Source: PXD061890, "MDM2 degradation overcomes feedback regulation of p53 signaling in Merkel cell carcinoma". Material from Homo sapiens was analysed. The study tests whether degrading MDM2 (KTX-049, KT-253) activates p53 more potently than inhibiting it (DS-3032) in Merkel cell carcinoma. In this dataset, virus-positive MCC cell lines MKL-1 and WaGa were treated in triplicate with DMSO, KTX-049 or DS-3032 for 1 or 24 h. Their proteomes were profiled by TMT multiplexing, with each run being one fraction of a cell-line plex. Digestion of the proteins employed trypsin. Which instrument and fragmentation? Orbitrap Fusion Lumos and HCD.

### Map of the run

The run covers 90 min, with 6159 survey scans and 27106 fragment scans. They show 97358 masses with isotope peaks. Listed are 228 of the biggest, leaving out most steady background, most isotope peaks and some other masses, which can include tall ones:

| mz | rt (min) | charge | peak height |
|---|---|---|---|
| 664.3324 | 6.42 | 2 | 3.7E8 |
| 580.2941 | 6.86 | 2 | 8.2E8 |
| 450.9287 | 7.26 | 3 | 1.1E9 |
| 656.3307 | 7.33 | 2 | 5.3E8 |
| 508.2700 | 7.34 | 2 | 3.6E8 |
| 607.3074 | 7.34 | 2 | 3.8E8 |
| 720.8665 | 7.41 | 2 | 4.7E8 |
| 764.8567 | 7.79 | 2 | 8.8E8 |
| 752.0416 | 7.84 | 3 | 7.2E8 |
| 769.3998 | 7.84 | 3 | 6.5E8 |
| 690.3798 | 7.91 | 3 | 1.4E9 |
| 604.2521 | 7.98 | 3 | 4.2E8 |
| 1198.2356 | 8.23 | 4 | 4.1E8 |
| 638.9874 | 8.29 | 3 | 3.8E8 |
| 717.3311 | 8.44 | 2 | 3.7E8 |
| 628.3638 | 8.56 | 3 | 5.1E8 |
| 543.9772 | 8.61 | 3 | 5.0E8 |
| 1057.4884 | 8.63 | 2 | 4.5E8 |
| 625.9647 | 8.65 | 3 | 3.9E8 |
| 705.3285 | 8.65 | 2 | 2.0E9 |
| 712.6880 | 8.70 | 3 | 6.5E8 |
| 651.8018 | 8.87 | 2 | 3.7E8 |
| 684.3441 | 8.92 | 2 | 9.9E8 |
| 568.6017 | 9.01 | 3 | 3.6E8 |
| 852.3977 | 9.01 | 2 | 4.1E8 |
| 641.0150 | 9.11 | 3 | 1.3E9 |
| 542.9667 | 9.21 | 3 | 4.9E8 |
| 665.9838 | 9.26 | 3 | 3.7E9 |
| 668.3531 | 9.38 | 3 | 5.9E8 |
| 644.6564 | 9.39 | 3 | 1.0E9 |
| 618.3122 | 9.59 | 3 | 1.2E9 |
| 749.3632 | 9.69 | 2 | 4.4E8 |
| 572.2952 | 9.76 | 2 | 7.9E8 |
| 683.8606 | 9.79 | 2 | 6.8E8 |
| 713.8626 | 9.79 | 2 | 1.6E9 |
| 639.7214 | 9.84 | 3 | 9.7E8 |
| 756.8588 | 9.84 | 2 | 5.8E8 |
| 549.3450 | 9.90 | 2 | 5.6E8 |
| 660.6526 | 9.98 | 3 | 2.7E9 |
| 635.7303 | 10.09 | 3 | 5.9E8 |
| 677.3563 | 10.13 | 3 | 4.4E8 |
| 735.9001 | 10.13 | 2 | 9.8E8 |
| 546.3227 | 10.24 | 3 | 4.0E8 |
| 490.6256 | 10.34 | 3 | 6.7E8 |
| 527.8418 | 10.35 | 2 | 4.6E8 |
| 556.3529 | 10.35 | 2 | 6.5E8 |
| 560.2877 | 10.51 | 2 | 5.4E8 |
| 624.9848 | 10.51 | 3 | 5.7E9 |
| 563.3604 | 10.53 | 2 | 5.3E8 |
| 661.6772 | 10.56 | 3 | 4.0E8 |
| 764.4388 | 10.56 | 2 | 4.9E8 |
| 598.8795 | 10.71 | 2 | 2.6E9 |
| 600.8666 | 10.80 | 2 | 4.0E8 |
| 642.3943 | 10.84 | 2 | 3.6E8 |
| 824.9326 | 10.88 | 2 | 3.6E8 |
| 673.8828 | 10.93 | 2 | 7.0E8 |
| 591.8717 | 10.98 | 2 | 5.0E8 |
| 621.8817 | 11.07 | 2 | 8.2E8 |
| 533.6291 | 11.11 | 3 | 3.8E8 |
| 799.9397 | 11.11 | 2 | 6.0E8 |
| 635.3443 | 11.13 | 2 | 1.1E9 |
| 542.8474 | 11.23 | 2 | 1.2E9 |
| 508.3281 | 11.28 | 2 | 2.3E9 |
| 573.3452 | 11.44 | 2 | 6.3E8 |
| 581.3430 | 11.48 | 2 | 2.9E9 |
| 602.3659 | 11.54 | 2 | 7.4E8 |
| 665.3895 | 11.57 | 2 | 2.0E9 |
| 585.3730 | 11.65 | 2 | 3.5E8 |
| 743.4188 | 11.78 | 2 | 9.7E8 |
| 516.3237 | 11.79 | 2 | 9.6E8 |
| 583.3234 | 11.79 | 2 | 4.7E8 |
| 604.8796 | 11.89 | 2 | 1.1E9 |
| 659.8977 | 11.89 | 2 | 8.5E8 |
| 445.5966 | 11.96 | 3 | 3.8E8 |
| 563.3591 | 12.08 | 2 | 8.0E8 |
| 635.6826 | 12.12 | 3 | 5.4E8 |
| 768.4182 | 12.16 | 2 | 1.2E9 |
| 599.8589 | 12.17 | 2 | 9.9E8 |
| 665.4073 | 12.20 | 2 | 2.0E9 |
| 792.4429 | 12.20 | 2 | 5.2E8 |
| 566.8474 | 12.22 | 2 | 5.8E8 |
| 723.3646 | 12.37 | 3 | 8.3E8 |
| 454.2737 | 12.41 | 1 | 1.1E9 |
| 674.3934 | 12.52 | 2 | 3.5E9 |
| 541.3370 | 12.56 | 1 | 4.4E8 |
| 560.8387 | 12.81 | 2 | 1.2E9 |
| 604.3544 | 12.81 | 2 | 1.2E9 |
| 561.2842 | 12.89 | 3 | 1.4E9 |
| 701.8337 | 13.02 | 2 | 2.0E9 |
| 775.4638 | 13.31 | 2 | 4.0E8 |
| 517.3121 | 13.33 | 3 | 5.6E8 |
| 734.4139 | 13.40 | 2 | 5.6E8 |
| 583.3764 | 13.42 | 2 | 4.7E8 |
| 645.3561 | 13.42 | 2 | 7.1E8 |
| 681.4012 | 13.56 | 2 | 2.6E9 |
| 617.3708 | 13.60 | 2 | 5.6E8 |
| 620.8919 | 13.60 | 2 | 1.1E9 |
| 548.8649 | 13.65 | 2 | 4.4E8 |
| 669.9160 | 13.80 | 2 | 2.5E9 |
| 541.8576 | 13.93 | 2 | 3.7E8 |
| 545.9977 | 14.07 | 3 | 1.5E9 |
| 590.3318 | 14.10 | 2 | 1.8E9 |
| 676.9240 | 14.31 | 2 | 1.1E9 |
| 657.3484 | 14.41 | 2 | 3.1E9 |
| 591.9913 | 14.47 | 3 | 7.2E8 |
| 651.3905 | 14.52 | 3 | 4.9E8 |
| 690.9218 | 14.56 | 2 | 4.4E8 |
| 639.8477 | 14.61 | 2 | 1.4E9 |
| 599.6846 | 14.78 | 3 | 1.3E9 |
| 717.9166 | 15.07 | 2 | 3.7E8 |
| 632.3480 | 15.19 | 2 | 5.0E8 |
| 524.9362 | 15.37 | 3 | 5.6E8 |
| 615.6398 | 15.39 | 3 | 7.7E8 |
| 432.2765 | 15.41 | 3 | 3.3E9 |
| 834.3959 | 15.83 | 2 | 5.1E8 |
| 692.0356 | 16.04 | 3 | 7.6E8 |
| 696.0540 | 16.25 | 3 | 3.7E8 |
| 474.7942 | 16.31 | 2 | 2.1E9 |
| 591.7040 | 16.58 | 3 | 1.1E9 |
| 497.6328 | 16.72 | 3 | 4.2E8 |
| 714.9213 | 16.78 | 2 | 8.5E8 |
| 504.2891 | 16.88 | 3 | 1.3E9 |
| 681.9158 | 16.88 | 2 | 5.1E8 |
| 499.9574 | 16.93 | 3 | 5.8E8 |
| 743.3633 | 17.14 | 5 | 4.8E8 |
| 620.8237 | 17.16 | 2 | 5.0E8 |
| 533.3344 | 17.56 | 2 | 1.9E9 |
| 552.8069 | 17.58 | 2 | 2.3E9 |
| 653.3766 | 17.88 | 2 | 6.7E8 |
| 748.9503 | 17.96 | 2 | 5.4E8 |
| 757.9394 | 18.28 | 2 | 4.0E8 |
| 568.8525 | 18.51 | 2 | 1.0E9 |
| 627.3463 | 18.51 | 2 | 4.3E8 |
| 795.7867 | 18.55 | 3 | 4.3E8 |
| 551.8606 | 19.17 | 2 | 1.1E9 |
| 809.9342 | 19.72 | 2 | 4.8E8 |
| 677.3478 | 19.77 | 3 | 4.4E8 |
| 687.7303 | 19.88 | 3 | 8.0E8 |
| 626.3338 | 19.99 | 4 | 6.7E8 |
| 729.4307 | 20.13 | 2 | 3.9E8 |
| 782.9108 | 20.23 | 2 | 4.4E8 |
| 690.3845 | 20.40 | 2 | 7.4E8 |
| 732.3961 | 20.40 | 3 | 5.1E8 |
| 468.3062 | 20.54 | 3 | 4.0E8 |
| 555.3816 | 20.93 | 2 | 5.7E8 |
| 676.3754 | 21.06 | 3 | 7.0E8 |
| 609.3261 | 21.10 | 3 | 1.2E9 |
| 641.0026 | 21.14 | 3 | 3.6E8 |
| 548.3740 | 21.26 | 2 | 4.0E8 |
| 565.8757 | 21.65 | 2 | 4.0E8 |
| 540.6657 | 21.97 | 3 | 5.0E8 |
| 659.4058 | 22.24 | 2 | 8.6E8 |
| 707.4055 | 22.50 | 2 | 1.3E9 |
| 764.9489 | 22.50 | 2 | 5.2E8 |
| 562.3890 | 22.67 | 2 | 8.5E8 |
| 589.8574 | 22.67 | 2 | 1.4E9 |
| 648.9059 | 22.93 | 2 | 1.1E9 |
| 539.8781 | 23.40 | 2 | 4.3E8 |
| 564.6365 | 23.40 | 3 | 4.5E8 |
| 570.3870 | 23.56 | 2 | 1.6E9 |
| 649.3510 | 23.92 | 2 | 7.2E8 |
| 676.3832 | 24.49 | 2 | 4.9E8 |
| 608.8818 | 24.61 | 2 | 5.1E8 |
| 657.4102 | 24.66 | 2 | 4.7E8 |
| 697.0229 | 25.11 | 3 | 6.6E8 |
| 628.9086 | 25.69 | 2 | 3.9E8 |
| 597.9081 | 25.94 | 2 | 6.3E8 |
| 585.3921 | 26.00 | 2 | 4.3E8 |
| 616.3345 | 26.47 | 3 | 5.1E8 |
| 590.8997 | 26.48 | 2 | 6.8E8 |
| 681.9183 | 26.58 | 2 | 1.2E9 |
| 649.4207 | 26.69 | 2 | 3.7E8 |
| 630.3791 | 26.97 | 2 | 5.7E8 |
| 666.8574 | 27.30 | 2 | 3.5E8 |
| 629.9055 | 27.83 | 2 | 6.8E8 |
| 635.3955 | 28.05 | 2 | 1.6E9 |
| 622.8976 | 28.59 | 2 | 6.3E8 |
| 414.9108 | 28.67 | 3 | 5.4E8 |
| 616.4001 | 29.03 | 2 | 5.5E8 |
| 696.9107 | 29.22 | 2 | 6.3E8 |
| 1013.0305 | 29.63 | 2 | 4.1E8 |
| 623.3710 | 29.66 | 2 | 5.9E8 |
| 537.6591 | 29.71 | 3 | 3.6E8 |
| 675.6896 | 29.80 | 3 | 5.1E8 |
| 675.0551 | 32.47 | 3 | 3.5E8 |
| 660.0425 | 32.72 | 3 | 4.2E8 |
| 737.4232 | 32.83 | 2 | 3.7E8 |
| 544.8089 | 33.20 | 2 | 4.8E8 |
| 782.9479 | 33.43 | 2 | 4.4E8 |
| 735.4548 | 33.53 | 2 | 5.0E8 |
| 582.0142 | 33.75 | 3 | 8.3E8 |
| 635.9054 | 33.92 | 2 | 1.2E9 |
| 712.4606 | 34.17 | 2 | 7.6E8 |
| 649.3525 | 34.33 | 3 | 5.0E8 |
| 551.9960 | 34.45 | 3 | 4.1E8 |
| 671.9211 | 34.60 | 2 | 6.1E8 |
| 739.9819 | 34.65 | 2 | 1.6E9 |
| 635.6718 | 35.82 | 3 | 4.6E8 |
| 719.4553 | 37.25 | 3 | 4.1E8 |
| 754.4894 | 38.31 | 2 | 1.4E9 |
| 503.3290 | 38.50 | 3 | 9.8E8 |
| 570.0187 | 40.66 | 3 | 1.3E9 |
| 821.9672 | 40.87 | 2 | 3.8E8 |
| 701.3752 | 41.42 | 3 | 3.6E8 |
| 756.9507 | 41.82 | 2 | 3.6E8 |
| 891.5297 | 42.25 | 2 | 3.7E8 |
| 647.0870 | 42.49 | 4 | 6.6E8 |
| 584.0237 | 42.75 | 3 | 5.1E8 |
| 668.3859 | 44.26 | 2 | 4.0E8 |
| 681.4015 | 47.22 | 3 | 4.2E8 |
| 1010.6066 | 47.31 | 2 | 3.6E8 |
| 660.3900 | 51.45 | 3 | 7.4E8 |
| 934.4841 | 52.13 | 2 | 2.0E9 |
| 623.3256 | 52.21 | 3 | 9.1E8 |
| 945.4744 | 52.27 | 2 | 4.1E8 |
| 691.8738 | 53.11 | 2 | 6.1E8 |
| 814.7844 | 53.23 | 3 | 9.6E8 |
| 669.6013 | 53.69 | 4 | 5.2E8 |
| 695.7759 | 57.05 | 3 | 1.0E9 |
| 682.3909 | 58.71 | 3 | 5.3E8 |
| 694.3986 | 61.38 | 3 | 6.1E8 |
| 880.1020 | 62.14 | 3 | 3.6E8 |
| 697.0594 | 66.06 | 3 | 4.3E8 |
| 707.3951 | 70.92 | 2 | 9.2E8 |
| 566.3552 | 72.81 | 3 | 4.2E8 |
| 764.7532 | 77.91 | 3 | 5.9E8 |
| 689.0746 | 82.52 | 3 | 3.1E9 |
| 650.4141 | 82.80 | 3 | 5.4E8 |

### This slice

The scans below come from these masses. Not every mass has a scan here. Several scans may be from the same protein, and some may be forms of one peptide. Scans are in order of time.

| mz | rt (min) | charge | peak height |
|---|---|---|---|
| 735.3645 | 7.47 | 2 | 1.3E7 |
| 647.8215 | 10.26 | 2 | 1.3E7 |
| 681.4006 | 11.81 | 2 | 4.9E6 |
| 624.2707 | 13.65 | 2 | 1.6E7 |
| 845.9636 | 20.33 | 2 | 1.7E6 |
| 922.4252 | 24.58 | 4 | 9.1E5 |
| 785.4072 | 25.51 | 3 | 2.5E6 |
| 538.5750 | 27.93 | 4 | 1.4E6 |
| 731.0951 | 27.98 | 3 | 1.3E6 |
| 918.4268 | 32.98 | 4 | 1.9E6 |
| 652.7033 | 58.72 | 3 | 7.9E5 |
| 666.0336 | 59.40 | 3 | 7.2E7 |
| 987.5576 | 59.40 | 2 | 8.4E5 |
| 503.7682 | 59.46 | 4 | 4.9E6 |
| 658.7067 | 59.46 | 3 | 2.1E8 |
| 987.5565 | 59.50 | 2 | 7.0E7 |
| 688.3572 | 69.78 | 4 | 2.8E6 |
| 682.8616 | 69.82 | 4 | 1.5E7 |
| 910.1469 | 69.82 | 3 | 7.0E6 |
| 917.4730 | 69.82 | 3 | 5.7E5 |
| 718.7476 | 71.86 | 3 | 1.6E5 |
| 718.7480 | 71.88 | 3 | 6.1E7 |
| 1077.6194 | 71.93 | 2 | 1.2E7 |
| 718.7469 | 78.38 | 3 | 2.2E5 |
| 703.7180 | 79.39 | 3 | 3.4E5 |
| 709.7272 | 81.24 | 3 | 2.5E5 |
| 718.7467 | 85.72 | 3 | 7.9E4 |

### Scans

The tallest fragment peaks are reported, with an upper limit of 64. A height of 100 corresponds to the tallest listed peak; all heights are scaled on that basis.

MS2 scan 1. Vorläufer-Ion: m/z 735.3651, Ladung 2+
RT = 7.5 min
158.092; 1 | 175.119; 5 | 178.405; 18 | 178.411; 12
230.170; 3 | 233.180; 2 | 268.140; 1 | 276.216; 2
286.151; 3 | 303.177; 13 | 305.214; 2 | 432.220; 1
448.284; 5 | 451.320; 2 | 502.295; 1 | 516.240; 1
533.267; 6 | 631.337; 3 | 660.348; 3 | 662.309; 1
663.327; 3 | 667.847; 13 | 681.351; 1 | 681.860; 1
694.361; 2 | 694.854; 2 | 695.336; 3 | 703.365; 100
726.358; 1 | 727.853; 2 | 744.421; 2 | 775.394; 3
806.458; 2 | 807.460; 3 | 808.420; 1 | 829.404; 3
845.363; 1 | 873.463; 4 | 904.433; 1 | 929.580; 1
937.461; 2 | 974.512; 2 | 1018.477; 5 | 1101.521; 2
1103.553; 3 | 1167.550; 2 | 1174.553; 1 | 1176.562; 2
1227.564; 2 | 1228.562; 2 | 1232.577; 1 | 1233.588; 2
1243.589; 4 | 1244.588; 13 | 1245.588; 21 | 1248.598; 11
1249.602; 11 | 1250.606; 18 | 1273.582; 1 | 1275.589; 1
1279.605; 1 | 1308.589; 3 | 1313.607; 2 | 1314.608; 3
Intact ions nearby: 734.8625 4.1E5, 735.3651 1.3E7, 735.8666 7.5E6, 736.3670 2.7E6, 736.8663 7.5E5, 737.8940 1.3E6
Candidates, best first:
#1 (+304.21)-M(+15.99)NELETEQR - fairly confident, 90%
Interpreted peaks: y1+ +R = 175.119, y2+ +Q = 303.177, y3+ +E = 432.220, y4+ +T = 533.267, y5+ +E = 662.309, y6+ +L = 775.394, y7+ +E = 904.433, y8+ +N = 1018.477, b3+ +(+304.21)-M(+15.99)NE = 695.336, b4+ +L = 808.420, b5+ +E = 937.461, b7+ +TE = 1167.550, y1-NH3+ = 158.092, y2-NH3+ = 286.151, y4-NH3+ = 516.240, b2-CH4SO+ = 502.295, b3-CH4SO+ = 631.337, b4-CH4SO+ = 744.421, b5-CH4SO+ = 873.463, b6-CH4SO+ = 974.512, b7-CH4SO+ = 1103.553, precursor-CH4SO++ = 703.365, precursor-H2O++ = 726.358, whole tag = 305.214

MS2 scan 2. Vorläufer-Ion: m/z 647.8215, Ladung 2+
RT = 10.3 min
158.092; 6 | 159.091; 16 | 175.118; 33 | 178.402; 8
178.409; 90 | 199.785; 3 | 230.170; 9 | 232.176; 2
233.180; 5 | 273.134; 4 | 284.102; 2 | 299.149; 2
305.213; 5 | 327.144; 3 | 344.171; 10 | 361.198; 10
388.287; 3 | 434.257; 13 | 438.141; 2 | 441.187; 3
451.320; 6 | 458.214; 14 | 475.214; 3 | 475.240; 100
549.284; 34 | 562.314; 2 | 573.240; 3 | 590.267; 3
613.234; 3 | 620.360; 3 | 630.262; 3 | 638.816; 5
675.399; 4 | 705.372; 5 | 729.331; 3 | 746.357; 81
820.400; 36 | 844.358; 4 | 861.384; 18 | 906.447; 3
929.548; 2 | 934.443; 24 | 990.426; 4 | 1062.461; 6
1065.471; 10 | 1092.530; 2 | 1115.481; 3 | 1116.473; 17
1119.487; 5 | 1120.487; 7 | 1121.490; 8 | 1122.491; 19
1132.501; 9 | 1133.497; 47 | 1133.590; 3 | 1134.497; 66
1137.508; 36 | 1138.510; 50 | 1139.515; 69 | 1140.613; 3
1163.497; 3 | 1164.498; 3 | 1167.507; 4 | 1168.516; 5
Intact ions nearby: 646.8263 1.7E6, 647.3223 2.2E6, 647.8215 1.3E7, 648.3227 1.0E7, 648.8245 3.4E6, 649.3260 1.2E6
Candidates, best first:
#1 (+304.21)-EDVGDNWR - confident, 99%
Interpreted peaks: y1+ +R = 175.118, y2+ +W = 361.198, y3+ +N = 475.240, y4+ +D = 590.267, y6+ +VG = 746.357, y7+ +D = 861.384, b1+ +(+304.21)-E = 434.257, b2+ +D = 549.284, b4+ +VG = 705.372, b5+ +D = 820.400, b6+ +N = 934.443, y1-NH3+ = 158.092, y2-NH3+ = 344.171, y3-NH3+ = 458.214, y4-NH3+ = 573.240, y5-NH3+ = 630.262, y6-NH3+ = 729.331, y7-NH3+ = 844.358, a3+ = 620.360, a6+ = 906.447, precursor-H2O++ = 638.816, imm W = 159.091, whole tag = 305.213

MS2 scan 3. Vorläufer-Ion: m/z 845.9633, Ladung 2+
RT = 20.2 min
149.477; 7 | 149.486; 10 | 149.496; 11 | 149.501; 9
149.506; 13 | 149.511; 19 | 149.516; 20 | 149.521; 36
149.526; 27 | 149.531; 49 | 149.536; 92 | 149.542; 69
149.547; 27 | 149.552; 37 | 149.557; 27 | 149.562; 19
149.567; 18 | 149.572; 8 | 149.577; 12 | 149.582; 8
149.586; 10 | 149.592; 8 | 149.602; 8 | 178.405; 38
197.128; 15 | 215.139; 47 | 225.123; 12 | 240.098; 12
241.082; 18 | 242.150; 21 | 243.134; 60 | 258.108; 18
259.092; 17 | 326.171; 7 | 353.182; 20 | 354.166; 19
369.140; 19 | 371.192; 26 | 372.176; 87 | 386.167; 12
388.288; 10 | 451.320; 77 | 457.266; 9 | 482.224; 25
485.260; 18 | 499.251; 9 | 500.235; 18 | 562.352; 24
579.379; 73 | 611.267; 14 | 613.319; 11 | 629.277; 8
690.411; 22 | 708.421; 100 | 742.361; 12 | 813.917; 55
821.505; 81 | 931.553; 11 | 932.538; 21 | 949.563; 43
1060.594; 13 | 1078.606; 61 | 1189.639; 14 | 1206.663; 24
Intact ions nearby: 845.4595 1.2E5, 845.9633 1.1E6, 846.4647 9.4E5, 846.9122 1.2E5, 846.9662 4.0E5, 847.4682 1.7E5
Candidates, best first:
#1 IEELQEQLEQK(+304.21) - confident, 99%
Interpreted peaks: y1+ +K(+304.21) = 451.320, y2+ +Q = 579.379, y3+ +E = 708.421, y4+ +L = 821.505, y5+ +Q = 949.563, y6+ +E = 1078.606, y7+ +Q = 1206.663, b2+ +IE = 243.134, b3+ +E = 372.176, b4+ +L = 485.260, b5+ +Q = 613.319, b6+ +E = 742.361, y2-NH3+ = 562.352, y3-H2O+ = 690.411, y5-H2O+ = 931.553, y5-NH3+ = 932.538, y6-H2O+ = 1060.594, y7-NH3+ = 1189.639, b2-H2O+ = 225.123, b3-H2O+ = 354.166, a2+ = 215.139, a4+ = 457.266, internal QE-H2O = 240.098, internal EE-H2O = 241.082, internal LQ = 242.150, internal QE = 258.108, internal EE = 259.092, internal ELQ-H2O = 353.182, internal ELQ = 371.192, internal QEQ = 386.167, internal LQEQ = 499.251, internal EELQ = 500.235

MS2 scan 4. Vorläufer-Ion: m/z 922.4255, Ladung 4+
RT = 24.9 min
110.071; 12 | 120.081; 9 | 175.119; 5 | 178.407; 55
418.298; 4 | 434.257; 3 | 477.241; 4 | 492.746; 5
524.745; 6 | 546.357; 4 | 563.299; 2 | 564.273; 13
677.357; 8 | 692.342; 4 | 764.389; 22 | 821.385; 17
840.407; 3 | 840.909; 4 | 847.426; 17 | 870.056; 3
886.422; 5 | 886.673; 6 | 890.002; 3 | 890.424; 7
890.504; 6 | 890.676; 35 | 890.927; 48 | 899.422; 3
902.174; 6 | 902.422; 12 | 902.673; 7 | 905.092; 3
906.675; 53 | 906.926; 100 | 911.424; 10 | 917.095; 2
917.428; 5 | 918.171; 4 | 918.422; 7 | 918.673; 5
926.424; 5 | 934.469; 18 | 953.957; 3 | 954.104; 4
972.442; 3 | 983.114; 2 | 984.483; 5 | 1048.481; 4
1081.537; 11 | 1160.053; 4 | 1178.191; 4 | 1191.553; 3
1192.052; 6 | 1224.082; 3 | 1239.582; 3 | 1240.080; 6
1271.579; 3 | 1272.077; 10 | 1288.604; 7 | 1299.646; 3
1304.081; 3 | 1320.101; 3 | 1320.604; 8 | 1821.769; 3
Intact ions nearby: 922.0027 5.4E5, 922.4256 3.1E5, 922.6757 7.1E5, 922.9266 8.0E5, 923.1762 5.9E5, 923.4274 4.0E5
Candidates, best first:
#1 (+304.21)-EEEELFPESERPEM(+15.99)LSEQEHM(+15.99)SISGSSAR - confident, 99%
Interpreted peaks: y1+ +R = 175.119, y5+ = 477.241, y6+ +S = 564.273, y7+ +I = 677.357, y8+ +S = 764.389, y9+ +M(+15.99) = 911.424, y10+ +H = 1048.481, y10++ = 524.745, b1+ +(+304.21)-E = 434.257, b2+ +E = 563.299, b3+ +E = 692.342, b4+ +E = 821.385, b5+ +L = 934.469, b6+ +F = 1081.537, b11++ = 840.407, b17++ = 1191.553, b19++ +QE = 1320.101, y9-CH4SO+ = 847.426, y10-CH4SO+ = 984.483, y10-CH4SO++ = 492.746, precursor-NH3++++ = 918.171, imm H = 110.071, imm F = 120.081, b11++ M+1 = 840.909, precursor-NH3++++ M+1 = 918.422, precursor-NH3++++ M+2 = 918.673, b17++ M+1 = 1192.052, b19++ M+1 = 1320.604

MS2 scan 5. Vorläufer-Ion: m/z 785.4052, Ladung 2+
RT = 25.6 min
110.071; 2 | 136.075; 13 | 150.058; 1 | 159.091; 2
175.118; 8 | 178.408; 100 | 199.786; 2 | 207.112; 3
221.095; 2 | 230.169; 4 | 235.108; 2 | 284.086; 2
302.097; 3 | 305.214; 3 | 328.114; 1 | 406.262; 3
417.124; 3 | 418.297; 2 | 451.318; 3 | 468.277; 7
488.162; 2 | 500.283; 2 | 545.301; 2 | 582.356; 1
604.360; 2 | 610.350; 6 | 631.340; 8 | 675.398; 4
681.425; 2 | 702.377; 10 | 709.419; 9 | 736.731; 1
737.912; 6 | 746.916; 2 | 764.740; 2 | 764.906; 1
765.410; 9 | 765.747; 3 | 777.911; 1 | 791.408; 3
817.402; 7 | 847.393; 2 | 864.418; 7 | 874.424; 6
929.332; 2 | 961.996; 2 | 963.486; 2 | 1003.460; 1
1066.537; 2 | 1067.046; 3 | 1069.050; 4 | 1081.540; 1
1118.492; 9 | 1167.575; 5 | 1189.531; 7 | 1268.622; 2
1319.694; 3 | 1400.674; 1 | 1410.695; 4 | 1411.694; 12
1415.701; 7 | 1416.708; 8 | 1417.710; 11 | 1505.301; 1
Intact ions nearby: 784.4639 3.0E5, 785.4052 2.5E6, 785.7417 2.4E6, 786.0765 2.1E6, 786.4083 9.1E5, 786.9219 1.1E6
Candidates, best first: no peptide assigned

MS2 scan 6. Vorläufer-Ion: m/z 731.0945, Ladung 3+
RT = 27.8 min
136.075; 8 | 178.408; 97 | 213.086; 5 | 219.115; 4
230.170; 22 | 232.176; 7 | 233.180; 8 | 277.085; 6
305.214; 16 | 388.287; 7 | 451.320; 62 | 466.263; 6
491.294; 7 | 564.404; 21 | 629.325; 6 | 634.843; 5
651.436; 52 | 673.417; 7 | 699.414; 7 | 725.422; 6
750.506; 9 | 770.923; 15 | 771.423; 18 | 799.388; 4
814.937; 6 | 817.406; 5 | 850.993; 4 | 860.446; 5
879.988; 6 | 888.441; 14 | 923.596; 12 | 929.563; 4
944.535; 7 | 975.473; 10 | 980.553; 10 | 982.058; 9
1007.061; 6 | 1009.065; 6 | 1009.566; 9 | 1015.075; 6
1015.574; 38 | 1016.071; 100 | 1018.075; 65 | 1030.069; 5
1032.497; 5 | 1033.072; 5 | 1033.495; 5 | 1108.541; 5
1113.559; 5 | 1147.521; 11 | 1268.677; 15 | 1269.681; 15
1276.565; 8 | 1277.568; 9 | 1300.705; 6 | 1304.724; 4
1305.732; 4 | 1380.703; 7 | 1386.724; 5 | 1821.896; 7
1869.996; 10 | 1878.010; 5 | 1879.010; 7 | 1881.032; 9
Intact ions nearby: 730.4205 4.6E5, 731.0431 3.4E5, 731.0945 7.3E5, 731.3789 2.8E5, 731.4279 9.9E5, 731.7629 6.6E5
Candidates, best first:
#1 (+304.21)-WK(+304.21)PPQGTDSIK(+304.21) and a sodium ion in place of a proton (+21.982 Da), position not fixed by the fragments - fairly confident, 90%
Interpreted peaks: y1+ +K(+304.21) = 451.320, y2+ +I = 564.404, y3+ +S = 651.436, y9+ = 1268.677, y9++ = 634.843, y10++ +K(+304.21) = 850.993, b1+ +(+304.21)-W = 491.294, b2+ +K(+304.21) = 923.596, b8++ = 770.923, y4-NH3+ = 771.423, precursor-NH3+++ = 725.422, whole tag = 305.214, y9+ M+1 = 1269.681

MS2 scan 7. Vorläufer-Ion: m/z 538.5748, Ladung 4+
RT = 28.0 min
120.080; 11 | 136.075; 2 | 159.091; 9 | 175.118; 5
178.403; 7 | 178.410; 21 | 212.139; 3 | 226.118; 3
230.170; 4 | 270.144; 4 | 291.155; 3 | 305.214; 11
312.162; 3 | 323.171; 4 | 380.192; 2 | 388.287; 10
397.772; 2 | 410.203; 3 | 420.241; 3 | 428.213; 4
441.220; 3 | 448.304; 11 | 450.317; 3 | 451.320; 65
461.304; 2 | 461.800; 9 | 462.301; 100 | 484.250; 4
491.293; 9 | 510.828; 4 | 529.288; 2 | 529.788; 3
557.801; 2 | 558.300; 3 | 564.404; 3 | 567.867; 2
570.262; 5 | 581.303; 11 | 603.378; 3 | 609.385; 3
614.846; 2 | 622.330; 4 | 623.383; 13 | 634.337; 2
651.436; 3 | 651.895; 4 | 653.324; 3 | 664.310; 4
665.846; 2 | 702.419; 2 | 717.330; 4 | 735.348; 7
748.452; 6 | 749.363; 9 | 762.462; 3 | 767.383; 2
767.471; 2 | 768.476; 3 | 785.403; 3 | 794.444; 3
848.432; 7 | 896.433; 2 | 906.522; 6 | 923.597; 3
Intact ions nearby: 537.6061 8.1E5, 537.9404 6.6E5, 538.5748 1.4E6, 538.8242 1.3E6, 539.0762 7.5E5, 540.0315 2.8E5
Compared with scan 6, the neutral mass is about 39.99 Da lighter. Shared peaks include scan 6's b1+, b2+, y1+, y2+ and y3+. Moved by the same mass, divided by the ion's charge: that scan's y9++ to 614.846.
Candidates, best first:
#1 (+304.21)-WK(+304.21)PPQGTD(-18.01)SIK(+304.21) - leaning, 80%
#2 (+304.21)-WK(+304.21)PPQGT(-18.01)DSIK(+304.21) - doubtful, 5%
#3 (+304.21)-WK(+304.21)PPQGTDS(-18.01)IK(+304.21) - doubtful, 5%
The peaks do not settle the modification site.
Interpreted peaks (first sequence): y1+ +K(+304.21) = 451.320, y2+ +I = 564.404, y3+ +S = 651.436, y4+ +D(-18.01) = 748.452, y6+ +GT = 906.522, y9++ +PPQ = 614.846, b1+ +(+304.21)-W = 491.293, b2+ +K(+304.21) = 923.597, b2++ = 462.301, b3++ +P = 510.828, b5++ +PQ = 623.383, b6++ +G = 651.895, b7++ +T = 702.419, b9++ +D(-18.01)S = 794.444, internal PQ = 226.118, internal PPQ = 323.171, internal PPQG = 380.192, imm W = 159.091, whole tag = 305.214

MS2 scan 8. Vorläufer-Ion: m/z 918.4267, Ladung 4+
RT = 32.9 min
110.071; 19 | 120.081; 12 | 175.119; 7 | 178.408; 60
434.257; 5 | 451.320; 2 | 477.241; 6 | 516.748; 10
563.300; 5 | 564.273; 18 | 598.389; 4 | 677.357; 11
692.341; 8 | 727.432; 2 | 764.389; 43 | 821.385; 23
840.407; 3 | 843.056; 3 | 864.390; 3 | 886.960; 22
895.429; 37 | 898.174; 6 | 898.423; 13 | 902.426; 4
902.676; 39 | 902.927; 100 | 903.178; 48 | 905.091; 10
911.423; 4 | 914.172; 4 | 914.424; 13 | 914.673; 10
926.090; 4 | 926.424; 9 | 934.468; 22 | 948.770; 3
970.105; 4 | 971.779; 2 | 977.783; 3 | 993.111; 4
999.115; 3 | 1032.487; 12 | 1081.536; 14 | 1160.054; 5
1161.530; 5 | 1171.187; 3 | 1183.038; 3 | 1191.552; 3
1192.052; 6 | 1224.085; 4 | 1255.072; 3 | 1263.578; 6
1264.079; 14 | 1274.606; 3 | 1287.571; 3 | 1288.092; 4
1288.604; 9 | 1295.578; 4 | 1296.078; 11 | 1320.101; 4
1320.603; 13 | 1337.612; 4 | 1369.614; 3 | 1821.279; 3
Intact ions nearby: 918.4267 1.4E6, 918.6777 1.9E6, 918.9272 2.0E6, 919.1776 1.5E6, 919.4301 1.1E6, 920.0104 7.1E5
Compared with scan 4, this peptide measures about 16.00 Da lighter. Shared peaks include scan 4's b11++, b17++, b19++, y1+, y5+, y6+, y7+ and y8+. Shifted by that mass, divided by the ion's charge: scan 4's y9+ to 895.429, y10+ to 1032.487, y10++ to 516.748.
Candidates, best first:
#1 (+304.21)-EEEELFPESERPEM(+15.99)LSEQEHMSISGSSAR - confident, 99%
Interpreted peaks: y1+ +R = 175.119, y5+ = 477.241, y6+ +S = 564.273, y7+ +I = 677.357, y8+ +S = 764.389, y9+ +M = 895.429, y10+ +H = 1032.487, y10++ = 516.748, y11+ +E = 1161.530, y23++ = 1295.578, b1+ +(+304.21)-E = 434.257, b2+ +E = 563.300, b3+ +E = 692.341, b4+ +E = 821.385, b5+ +L = 934.468, b6+ +F = 1081.536, b11++ = 840.407, b17++ = 1191.552, b19++ +QE = 1320.101, b20+++ +H = 926.090, y23-CH4SO++ = 1263.578, b17-NH3++ = 1183.038, precursor-CH4SO++++ = 902.426, precursor-NH3++++ = 914.172, imm H = 110.071, imm F = 120.081, precursor-NH3++++ M+1 = 914.424, precursor-NH3++++ M+2 = 914.673, b20+++ M+1 = 926.424, b17++ M+1 = 1192.052, y23-CH4SO++ M+1 = 1264.079, y23++ M+1 = 1296.078

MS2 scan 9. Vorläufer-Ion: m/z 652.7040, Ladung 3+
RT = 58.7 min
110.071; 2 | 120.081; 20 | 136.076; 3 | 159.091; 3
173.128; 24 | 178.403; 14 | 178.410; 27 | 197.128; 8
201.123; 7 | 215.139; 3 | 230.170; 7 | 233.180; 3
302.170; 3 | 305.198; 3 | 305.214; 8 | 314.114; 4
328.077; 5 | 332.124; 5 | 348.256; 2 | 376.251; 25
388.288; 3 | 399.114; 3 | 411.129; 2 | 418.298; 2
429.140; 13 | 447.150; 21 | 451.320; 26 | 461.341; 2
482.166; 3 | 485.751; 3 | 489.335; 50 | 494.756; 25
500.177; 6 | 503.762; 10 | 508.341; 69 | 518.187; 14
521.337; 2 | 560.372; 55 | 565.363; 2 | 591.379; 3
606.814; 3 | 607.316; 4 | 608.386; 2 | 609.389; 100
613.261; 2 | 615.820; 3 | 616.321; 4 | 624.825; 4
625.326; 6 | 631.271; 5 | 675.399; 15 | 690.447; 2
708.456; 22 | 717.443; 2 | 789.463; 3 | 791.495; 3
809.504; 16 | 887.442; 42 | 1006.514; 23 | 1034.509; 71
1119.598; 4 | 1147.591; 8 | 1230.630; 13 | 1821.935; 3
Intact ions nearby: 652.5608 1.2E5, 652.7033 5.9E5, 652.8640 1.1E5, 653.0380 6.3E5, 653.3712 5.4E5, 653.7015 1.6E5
Candidates, best first:
#1 (+304.21)-ALADD(-18.01)DFLTVTGK(+304.21) - tentative, 45%
#2 (+304.21)-ALADDD(-18.01)FLTVTGK(+304.21) - tentative, 45%
The peaks do not settle the modification site.
Interpreted peaks (first sequence): y1+ +K(+304.21) = 451.320, y2+ +G = 508.341, y3+ +T = 609.389, y3++ = 305.198, y4+ +V = 708.456, y5+ +T = 809.504, b1+ +(+304.21)-A = 376.251, b2+ +L = 489.335, b3+ +A = 560.372, b4+ +D = 675.399, b6+ +D(-18.01)D = 887.442, b7+ +F = 1034.509, b8+ +L = 1147.591, y3-H2O+ = 591.379, y4-H2O+ = 690.447, y5-H2O+ = 791.495, b9-H2O+ = 1230.630, a1+ = 348.256, a2+ = 461.341, a7+ = 1006.514, a8+ = 1119.598, internal TV-CO = 173.128, internal LT-H2O = 197.128, internal TV = 201.123, internal LT = 215.139, internal TVT = 302.170, internal DD(-18.01)D = 328.077, internal ADD(-18.01)D = 399.114, imm F = 120.081, whole tag = 305.214

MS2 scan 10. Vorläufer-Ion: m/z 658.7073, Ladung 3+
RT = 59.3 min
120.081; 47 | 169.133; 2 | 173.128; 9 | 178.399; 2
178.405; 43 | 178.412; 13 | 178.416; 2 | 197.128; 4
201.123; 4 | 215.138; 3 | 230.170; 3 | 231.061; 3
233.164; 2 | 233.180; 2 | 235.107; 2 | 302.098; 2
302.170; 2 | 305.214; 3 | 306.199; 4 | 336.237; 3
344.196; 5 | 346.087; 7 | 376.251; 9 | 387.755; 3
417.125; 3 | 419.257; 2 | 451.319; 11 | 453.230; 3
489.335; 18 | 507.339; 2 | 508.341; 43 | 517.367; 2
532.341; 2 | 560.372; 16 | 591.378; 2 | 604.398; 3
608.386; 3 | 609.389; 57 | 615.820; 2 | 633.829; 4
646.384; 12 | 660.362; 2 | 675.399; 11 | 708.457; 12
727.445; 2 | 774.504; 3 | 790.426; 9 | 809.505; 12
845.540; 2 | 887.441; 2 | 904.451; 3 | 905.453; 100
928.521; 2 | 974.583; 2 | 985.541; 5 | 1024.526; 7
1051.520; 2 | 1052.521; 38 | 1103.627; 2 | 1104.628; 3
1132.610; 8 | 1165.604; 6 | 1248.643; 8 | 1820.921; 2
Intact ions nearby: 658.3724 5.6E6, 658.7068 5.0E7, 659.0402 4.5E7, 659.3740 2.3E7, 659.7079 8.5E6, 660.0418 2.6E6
Candidates, best first:
#1 (+304.21)-ALADDDFLTVTGK(+304.21) - confident, 99%
Interpreted peaks: y1+ +K(+304.21) = 451.319, y2+ +G = 508.341, y3+ +T = 609.389, y4+ +V = 708.457, y5+ +T = 809.505, b1+ +(+304.21)-A = 376.251, b2+ +L = 489.335, b3+ +A = 560.372, b4+ +D = 675.399, b5+ +D = 790.426, b6+ +D = 905.453, b7+ +F = 1052.521, b8+ +L = 1165.604, y3-H2O+ = 591.378, b6-H2O+ = 887.441, b9-H2O+ = 1248.643, a7+ = 1024.526, internal TV-CO = 173.128, internal LT-H2O = 197.128, internal TV = 201.123, internal LT = 215.138, internal DD = 231.061, internal ADD = 302.098, internal TVT = 302.170, internal DDD = 346.087, internal ADDD = 417.125, imm F = 120.081, whole tag = 305.214

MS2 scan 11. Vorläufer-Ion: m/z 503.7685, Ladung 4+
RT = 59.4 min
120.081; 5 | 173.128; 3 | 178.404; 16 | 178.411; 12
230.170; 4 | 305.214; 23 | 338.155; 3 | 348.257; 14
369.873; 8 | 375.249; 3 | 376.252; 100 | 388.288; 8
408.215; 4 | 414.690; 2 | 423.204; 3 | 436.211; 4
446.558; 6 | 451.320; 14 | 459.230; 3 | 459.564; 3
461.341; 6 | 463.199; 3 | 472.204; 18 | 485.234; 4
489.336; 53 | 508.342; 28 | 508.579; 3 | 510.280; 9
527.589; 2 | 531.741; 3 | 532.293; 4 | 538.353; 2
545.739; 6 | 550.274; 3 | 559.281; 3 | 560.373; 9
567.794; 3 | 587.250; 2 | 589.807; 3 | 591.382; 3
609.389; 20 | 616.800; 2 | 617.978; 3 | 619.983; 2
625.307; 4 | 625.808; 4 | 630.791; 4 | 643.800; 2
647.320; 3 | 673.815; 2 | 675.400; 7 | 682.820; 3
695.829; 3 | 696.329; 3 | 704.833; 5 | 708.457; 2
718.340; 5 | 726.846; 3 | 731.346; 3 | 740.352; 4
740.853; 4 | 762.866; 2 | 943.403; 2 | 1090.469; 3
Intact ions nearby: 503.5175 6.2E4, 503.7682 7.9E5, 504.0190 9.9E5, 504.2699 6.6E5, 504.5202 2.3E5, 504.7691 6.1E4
Relative to scan 10, this peptide measures about 37.94 Da heavier. Shared peaks include that scan's b1+, b2+, b3+, b4+, y1+, y2+, y3+ and y4+. Moved by the same mass: scan 10's b6+ to 943.403, b7+ to 1090.469.
Candidates, best first:
#1 (+304.21)-ALADDDFLTVTGK(+304.21), carrying a calcium ion in place of two protons (+37.947 Da) at an undetermined site - fairly confident, 90%
Interpreted peaks: y1+ +K(+304.21) = 451.320, y2+ +G = 508.342, y3+ +T = 609.389, y4+ +V = 708.457, y10++ = 726.846, b1+ +(+304.21)-A = 376.252, b2+ +L = 489.336, b3+ +A = 560.373, b4+ +D = 675.400, b6+ +DD(+37.95) = 943.403, b7+ +F = 1090.469, y3-H2O+ = 591.382, y10-NH3++ = 718.340, a1+ = 348.257, a2+ = 461.341, imm F = 120.081, whole tag = 305.214

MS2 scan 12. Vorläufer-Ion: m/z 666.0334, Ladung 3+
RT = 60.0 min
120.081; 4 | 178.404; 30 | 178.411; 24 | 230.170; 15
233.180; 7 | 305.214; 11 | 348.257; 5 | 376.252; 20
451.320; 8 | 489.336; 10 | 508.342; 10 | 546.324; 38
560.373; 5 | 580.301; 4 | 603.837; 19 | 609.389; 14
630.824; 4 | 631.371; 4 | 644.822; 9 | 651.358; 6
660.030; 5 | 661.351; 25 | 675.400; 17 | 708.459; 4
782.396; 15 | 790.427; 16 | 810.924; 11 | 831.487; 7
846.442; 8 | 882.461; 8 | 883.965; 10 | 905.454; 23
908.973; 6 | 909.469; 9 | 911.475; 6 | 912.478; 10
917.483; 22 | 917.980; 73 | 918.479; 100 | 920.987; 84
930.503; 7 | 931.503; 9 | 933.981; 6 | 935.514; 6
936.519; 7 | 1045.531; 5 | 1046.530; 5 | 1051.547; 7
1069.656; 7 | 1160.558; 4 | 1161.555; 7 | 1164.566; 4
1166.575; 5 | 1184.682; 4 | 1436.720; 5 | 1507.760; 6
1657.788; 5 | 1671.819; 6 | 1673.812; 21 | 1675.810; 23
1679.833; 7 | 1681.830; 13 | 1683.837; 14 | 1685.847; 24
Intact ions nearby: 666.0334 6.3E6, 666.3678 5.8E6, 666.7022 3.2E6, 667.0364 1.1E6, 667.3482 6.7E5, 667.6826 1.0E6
Candidates, best first: not identified

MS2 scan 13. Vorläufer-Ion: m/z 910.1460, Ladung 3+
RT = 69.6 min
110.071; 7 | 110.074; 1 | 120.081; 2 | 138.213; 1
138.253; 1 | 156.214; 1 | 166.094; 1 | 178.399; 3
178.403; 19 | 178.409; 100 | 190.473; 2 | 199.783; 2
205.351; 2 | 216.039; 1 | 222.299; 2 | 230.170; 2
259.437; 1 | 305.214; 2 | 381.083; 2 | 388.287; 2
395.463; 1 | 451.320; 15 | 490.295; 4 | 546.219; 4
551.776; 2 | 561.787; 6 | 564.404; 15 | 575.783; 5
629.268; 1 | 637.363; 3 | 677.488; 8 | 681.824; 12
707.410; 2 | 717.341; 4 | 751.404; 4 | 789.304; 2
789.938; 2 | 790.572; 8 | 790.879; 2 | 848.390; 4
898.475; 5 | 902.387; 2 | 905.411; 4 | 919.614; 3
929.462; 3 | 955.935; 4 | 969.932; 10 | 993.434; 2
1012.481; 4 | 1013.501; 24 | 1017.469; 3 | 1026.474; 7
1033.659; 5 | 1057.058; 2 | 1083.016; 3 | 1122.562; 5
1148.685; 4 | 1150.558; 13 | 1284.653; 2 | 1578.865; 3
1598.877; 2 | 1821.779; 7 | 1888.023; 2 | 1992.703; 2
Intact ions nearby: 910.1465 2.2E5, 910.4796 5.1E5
Candidates, best first:
#1 (+304.21)-GQFNFDHPDAFDNELILK(+304.21) - confident, 99%
Interpreted peaks: y1+ +K(+304.21) = 451.320, y2+ +L = 564.404, y3+ +I = 677.488, y4+ +L = 790.572, y5+ +E = 919.614, y6+ +N = 1033.659, y7+ +D = 1148.685, y11+ = 1578.865, y11++ = 789.938, b2+ +(+304.21)-GQ = 490.295, b3+ +F = 637.363, b4+ +N = 751.404, b5+ +F = 898.475, b6+ +D = 1013.501, b7+ +H = 1150.558, b7++ = 575.783, b9++ +PD = 681.824, b10++ +A = 717.341, b11++ +F = 790.879, b12++ +D = 848.390, b13++ +N = 905.411, b14++ +E = 969.932, b15++ +L = 1026.474, b16++ +I = 1083.016, b15-H2O++ = 1017.469, a7+ = 1122.562, internal PDAFD = 546.219, imm H = 110.071, imm F = 120.081, whole tag = 305.214

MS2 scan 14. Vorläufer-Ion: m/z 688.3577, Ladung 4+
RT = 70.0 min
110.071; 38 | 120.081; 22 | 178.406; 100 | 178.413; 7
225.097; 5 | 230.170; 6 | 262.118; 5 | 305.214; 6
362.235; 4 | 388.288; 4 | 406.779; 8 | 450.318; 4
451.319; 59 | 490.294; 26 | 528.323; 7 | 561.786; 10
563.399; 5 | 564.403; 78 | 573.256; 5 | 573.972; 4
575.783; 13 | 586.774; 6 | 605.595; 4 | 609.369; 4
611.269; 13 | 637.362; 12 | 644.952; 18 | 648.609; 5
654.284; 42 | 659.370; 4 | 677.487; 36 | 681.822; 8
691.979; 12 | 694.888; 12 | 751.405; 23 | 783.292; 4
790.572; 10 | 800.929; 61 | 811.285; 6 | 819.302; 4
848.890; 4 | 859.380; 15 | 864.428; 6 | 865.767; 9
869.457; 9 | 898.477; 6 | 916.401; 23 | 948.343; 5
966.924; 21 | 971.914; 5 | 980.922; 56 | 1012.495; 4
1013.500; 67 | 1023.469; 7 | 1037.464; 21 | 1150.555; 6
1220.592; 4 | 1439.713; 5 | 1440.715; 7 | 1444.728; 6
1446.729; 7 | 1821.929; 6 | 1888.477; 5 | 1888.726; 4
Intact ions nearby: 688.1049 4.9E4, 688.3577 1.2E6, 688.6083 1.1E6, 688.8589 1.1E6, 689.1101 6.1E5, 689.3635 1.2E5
Against scan 13, the neutral mass is about 21.99 Da heavier. Shared peaks include scan 13's b6+, b7+, b7++, b9++, y1+, y2+, y3+ and y4+. Shifted by that mass, divided by the ion's charge: scan 13's b12++ to 859.380, b13++ to 916.401, b14++ to 980.922, b15++ to 1037.464, y11++ to 800.929.
Candidates, best first:
#1 (+304.21)-GQFNFDHPDAFDNELILK(+304.21) + a sodium ion in place of a proton (+21.982 Da) (site open) - fairly confident, 90%
Interpreted peaks: y1+ +K(+304.21) = 451.319, y2+ +L = 564.403, y3+ +I = 677.487, y4+ +L = 790.572, y8++ = 659.370, y9++ +A = 694.888, y11++ +PD = 800.929, y12++ +H = 869.457, b1+ +(+304.21)-G = 362.235, b2+ +Q = 490.294, b3+ +F = 637.362, b4+ +N = 751.405, b5+ +F = 898.477, b6+ +D = 1013.500, b7+ +H = 1150.555, b7++ = 575.783, b9++ +PD = 681.822, b12++ +AFD(+21.98) = 859.380, b13++ +N = 916.401, b14++ +E = 980.922, b15++ +L = 1037.464, b14-H2O++ = 971.914, a3+ = 609.369, internal FN = 262.118, imm H = 110.071, imm F = 120.081, whole tag = 305.214

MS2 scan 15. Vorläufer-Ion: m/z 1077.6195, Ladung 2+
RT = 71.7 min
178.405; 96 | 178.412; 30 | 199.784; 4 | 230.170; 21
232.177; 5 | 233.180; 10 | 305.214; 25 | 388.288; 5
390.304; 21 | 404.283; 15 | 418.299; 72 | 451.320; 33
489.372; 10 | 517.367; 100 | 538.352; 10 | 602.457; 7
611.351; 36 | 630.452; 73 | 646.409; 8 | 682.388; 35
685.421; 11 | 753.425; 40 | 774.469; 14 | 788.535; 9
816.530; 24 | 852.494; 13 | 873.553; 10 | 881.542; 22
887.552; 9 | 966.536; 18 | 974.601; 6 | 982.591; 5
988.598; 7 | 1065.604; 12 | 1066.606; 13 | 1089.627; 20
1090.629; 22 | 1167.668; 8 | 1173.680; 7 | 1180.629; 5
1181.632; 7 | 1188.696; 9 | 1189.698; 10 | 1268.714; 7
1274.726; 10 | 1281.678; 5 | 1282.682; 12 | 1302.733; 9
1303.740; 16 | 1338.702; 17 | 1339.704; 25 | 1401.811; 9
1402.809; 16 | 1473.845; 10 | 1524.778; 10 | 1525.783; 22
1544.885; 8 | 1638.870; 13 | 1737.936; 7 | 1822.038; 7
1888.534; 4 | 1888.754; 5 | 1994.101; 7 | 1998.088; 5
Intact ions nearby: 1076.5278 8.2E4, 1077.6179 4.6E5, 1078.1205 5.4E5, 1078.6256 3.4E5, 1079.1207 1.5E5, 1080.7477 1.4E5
Candidates, best first:
#1 (+304.21)-LVIWGTDVNVAAC(+57.02)K(+304.21) - confident, 99%
Interpreted peaks: y1+ +K(+304.21) = 451.320, y2+ +C(+57.02) = 611.351, y3+ +A = 682.388, y4+ +A = 753.425, y5+ +V = 852.494, y6+ +N = 966.536, y7+ +V = 1065.604, y8+ +D = 1180.629, y9+ +T = 1281.678, y10+ +G = 1338.702, y11+ +W = 1524.778, b1+ +(+304.21)-L = 418.299, b2+ +V = 517.367, b3+ +I = 630.452, b4+ +W = 816.530, b5+ +G = 873.553, b6+ +T = 974.601, b7+ +D = 1089.627, b8+ +V = 1188.696, b9+ +N = 1302.733, b10+ +V = 1401.811, a1+ = 390.304, a2+ = 489.372, a3+ = 602.457, a4+ = 788.535, whole tag = 305.214, y7+ M+1 = 1066.606, b7+ M+1 = 1090.629, y8+ M+1 = 1181.632, b8+ M+1 = 1189.698, y10+ M+1 = 1339.704

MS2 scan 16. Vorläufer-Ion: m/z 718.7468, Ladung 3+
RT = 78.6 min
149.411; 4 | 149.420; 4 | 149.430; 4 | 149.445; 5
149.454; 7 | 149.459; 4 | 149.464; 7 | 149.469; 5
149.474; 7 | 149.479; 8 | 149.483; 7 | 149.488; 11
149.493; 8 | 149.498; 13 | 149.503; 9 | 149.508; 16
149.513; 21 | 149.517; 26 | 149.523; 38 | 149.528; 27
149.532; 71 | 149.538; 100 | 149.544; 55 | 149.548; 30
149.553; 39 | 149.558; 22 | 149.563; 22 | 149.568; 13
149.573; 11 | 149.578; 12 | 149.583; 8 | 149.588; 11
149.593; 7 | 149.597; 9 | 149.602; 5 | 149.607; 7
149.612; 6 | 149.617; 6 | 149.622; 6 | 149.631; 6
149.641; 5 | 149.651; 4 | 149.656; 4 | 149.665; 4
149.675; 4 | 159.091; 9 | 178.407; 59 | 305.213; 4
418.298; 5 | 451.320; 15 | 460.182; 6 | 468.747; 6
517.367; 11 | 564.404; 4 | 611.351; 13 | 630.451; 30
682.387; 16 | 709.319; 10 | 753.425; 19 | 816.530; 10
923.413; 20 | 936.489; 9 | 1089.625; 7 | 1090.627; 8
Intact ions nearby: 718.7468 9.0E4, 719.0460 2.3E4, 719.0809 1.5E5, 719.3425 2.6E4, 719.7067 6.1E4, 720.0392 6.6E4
The same neutral mass as scan 15, at another charge, but 7 min later. Recurring here: scan 15's b2+, b3+, b4+, b7+, y1+, y2+, y3+ and y4+.
Candidates, best first:
#1 (+304.21)-LVIWGTDVNVAAC(+57.02)K(+304.21) - fairly confident, 90%
Interpreted peaks: y1+ +K(+304.21) = 451.320, y2+ +C(+57.02) = 611.351, y3+ +A = 682.387, y4+ +A = 753.425, b1+ +(+304.21)-L = 418.298, b2+ +V = 517.367, b3+ +I = 630.451, b4+ +W = 816.530, b7+ +GTD = 1089.625, imm W = 159.091, whole tag = 305.213, b7+ M+1 = 1090.627

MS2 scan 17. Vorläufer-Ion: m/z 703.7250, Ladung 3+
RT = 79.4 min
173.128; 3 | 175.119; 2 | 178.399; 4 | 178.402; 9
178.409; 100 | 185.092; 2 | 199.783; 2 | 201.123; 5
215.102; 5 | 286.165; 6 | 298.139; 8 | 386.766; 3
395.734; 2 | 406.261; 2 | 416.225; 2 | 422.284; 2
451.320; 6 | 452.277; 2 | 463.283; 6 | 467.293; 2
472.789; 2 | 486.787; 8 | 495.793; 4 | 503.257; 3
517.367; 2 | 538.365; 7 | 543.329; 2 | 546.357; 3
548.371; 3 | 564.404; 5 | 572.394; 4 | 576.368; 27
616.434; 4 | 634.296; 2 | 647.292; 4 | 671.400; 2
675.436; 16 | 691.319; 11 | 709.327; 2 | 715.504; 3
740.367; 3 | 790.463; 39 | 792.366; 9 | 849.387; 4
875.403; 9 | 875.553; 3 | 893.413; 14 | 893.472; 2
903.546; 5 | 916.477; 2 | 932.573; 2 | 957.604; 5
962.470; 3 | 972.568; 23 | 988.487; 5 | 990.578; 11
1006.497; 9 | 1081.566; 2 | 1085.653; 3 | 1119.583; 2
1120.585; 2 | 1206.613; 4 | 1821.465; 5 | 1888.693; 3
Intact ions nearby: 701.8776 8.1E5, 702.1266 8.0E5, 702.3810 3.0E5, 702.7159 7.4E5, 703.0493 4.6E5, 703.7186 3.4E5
Candidates, best first:
#1 (+304.21)-TGIVDISILTTGMSAT(-18.01)SR - tentative, 55%
#2 (+304.21)-TGIVDISILTTGMSATS(-18.01)R - doubtful, 30%
#3 something unlisted - doubtful, 15%
The peaks do not settle the modification site.
Interpreted peaks (first sequence): y1+ +R = 175.119, y4+ +AT(-18.01)S = 416.225, y5+ +S = 503.257, y6+ +M = 634.296, y7+ +G = 691.319, y8+ +T = 792.366, y9+ +T = 893.413, y10+ +L = 1006.497, y11+ +I = 1119.583, y12+ +S = 1206.613, b1+ +(+304.21)-T = 406.261, b2+ +G = 463.283, b3+ +I = 576.368, b4+ +V = 675.436, b5+ +D = 790.463, b6+ +I = 903.546, b7+ +S = 990.578, y9-H2O+ = 875.403, y10-H2O+ = 988.487, b7-H2O+ = 972.568, b8-H2O+ = 1085.653, a3+ = 548.371, a6+ = 875.553, internal IS-CO = 173.128, internal IS = 201.123, internal VD = 215.102, y11+ M+1 = 1120.585

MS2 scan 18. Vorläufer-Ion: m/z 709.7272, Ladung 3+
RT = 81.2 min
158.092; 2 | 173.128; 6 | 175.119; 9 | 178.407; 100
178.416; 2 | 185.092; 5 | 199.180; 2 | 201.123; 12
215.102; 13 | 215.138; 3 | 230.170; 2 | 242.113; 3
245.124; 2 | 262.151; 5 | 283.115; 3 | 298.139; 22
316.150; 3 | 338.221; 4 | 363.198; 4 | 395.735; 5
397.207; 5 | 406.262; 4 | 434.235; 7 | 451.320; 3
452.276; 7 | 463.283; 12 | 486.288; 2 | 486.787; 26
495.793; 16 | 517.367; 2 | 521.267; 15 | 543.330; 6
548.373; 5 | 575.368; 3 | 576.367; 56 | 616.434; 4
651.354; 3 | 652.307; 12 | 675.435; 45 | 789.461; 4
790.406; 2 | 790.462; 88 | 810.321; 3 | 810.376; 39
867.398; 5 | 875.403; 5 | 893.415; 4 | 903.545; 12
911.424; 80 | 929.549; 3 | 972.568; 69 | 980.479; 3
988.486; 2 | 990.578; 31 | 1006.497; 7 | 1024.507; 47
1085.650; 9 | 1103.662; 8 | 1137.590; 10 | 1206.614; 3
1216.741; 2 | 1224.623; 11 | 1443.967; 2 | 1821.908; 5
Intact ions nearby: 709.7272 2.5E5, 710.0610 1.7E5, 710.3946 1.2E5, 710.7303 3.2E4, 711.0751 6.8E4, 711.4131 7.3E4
Candidates, best first:
#1 (+304.21)-TGIVDISILTTGMSATSR - confident, 99%
Interpreted peaks: y1+ +R = 175.119, y2+ +S = 262.151, y3+ +T = 363.198, y4+ +A = 434.235, y5+ +S = 521.267, y6+ +M = 652.307, y8+ +TG = 810.376, y9+ +T = 911.424, y10+ +L = 1024.507, y11+ +I = 1137.590, y12+ +S = 1224.623, b1+ +(+304.21)-T = 406.262, b2+ +G = 463.283, b3+ +I = 576.367, b4+ +V = 675.435, b5+ +D = 790.462, b6+ +I = 903.545, b7+ +S = 990.578, b8+ +I = 1103.662, b9+ +L = 1216.741, y1-NH3+ = 158.092, y2-NH3+ = 245.124, y9-H2O+ = 893.415, y10-H2O+ = 1006.497, y12-H2O+ = 1206.614, b7-H2O+ = 972.568, b8-H2O+ = 1085.650, a3+ = 548.373, internal IS-CO = 173.128, internal IS = 201.123, internal VD = 215.102, internal LT = 215.138, internal DIS-H2O = 298.139, internal DIS = 316.150

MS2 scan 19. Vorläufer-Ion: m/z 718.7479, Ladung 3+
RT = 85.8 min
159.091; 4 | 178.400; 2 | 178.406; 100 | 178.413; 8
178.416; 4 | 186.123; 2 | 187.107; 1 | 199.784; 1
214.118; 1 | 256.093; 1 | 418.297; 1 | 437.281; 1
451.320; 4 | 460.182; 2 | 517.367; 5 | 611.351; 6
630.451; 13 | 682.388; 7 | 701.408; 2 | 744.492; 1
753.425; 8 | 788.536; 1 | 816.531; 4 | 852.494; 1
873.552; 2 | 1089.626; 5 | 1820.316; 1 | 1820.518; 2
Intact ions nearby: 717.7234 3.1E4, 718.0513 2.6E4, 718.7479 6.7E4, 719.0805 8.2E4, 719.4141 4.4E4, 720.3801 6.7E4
The same neutral mass as scan 15, at another charge, but 14 min later. Shared peaks include that scan's b4+, b5+, b7+, y1+, y2+, y3+, y4+ and y5+.
Candidates, best first:
#1 (+304.21)-LVIWGTDVNVAAC(+57.02)K(+304.21) - confident, 99%
Interpreted peaks: y1+ +K(+304.21) = 451.320, y2+ +C(+57.02) = 611.351, y3+ +A = 682.388, y4+ +A = 753.425, y5+ +V = 852.494, b1+ +(+304.21)-L = 418.297, b2+ +V = 517.367, b3+ +I = 630.451, b4+ +W = 816.531, b5+ +G = 873.552, b7+ +TD = 1089.626, a4+ = 788.536, internal WGTD = 460.182, imm W = 159.091

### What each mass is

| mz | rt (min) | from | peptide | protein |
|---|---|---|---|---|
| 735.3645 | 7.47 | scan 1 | (+304.21)-M(+15.99)NELETEQR | HOOK1 |
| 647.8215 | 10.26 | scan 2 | (+304.21)-EDVGDNWR | HOOK1 |
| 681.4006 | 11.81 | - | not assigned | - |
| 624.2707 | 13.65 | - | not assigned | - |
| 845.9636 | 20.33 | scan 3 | IEELQEQLEQK(+304.21) | HOOK1 |
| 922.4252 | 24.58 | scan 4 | (+304.21)-EEEELFPESERPEM(+15.99)LSEQEHM(+15.99)SISGSSAR | PUF60 |
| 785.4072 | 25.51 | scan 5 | not assigned | - |
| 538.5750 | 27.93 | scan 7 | (+304.21)-WK(+304.21)PPQGTD(-18.01)SIK(+304.21) (site uncertain) | PUF60 |
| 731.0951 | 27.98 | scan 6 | (+304.21)-WK(+304.21)PPQGTDSIK(+304.21) with a sodium ion in place of a proton (+21.982 Da) (unlocalised) | PUF60 |
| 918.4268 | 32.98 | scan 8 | (+304.21)-EEEELFPESERPEM(+15.99)LSEQEHMSISGSSAR | PUF60 |
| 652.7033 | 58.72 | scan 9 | (+304.21)-ALADD(-18.01)DFLTVTGK(+304.21) (site uncertain) | MCM4 |
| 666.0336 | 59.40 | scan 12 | not assigned | - |
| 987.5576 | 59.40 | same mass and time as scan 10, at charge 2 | (+304.21)-ALADDDFLTVTGK(+304.21) | MCM4 |
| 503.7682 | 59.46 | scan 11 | (+304.21)-ALADDDFLTVTGK(+304.21) + a calcium ion in place of two protons (+37.947 Da) (site open) | MCM4 |
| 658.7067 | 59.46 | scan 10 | (+304.21)-ALADDDFLTVTGK(+304.21) | MCM4 |
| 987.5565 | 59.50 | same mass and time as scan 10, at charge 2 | (+304.21)-ALADDDFLTVTGK(+304.21) | MCM4 |
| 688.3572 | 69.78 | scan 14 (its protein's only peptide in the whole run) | (+304.21)-GQFNFDHPDAFDNELILK(+304.21) with a sodium ion in place of a proton (+21.982 Da) (unlocalised) | UCK2 (rests on one peptide) |
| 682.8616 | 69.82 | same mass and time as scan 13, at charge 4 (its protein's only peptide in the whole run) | (+304.21)-GQFNFDHPDAFDNELILK(+304.21) | UCK2 (rests on one peptide) |
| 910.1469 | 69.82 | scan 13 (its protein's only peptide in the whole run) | (+304.21)-GQFNFDHPDAFDNELILK(+304.21) | UCK2 (rests on one peptide) |
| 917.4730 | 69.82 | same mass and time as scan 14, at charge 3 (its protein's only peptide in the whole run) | (+304.21)-GQFNFDHPDAFDNELILK(+304.21) + a sodium ion in place of a proton (+21.982 Da) (site open) | UCK2 (rests on one peptide) |
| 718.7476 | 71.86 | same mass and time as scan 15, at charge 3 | (+304.21)-LVIWGTDVNVAAC(+57.02)K(+304.21) | MCM4 |
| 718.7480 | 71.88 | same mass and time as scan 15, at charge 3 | (+304.21)-LVIWGTDVNVAAC(+57.02)K(+304.21) | MCM4 |
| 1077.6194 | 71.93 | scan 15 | (+304.21)-LVIWGTDVNVAAC(+57.02)K(+304.21) | MCM4 |
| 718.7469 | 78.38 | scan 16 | (+304.21)-LVIWGTDVNVAAC(+57.02)K(+304.21) | MCM4 |
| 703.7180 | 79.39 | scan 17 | (+304.21)-TGIVDISILTTGMSAT(-18.01)SR (site uncertain) | MCM4 |
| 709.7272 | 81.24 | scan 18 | (+304.21)-TGIVDISILTTGMSATSR | MCM4 |
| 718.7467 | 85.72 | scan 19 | (+304.21)-LVIWGTDVNVAAC(+57.02)K(+304.21) | MCM4 |

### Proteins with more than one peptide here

- Scans 1, 2 and 3: 3 peptides of Protein Hook homolog 1 (HOOK1, Q9UJC3). These scans cover residues 65-72, 489-499 and 503-511 of its 728 residues.
- Scans 4, 6, 7 and 8: 2 peptides of Poly(U)-binding-splicing factor PUF60 (PUF60, Q9UHX1). These scans cover residues 33-43 and 420-448 of its 559 residues.
- Scans 9, 10, 11, 15, 16, 17, 18 and 19: 3 peptides of DNA replication licensing factor MCM4 (MCM4, P33991). These scans cover residues 150-163, 778-795 and 846-858 of its 863 residues.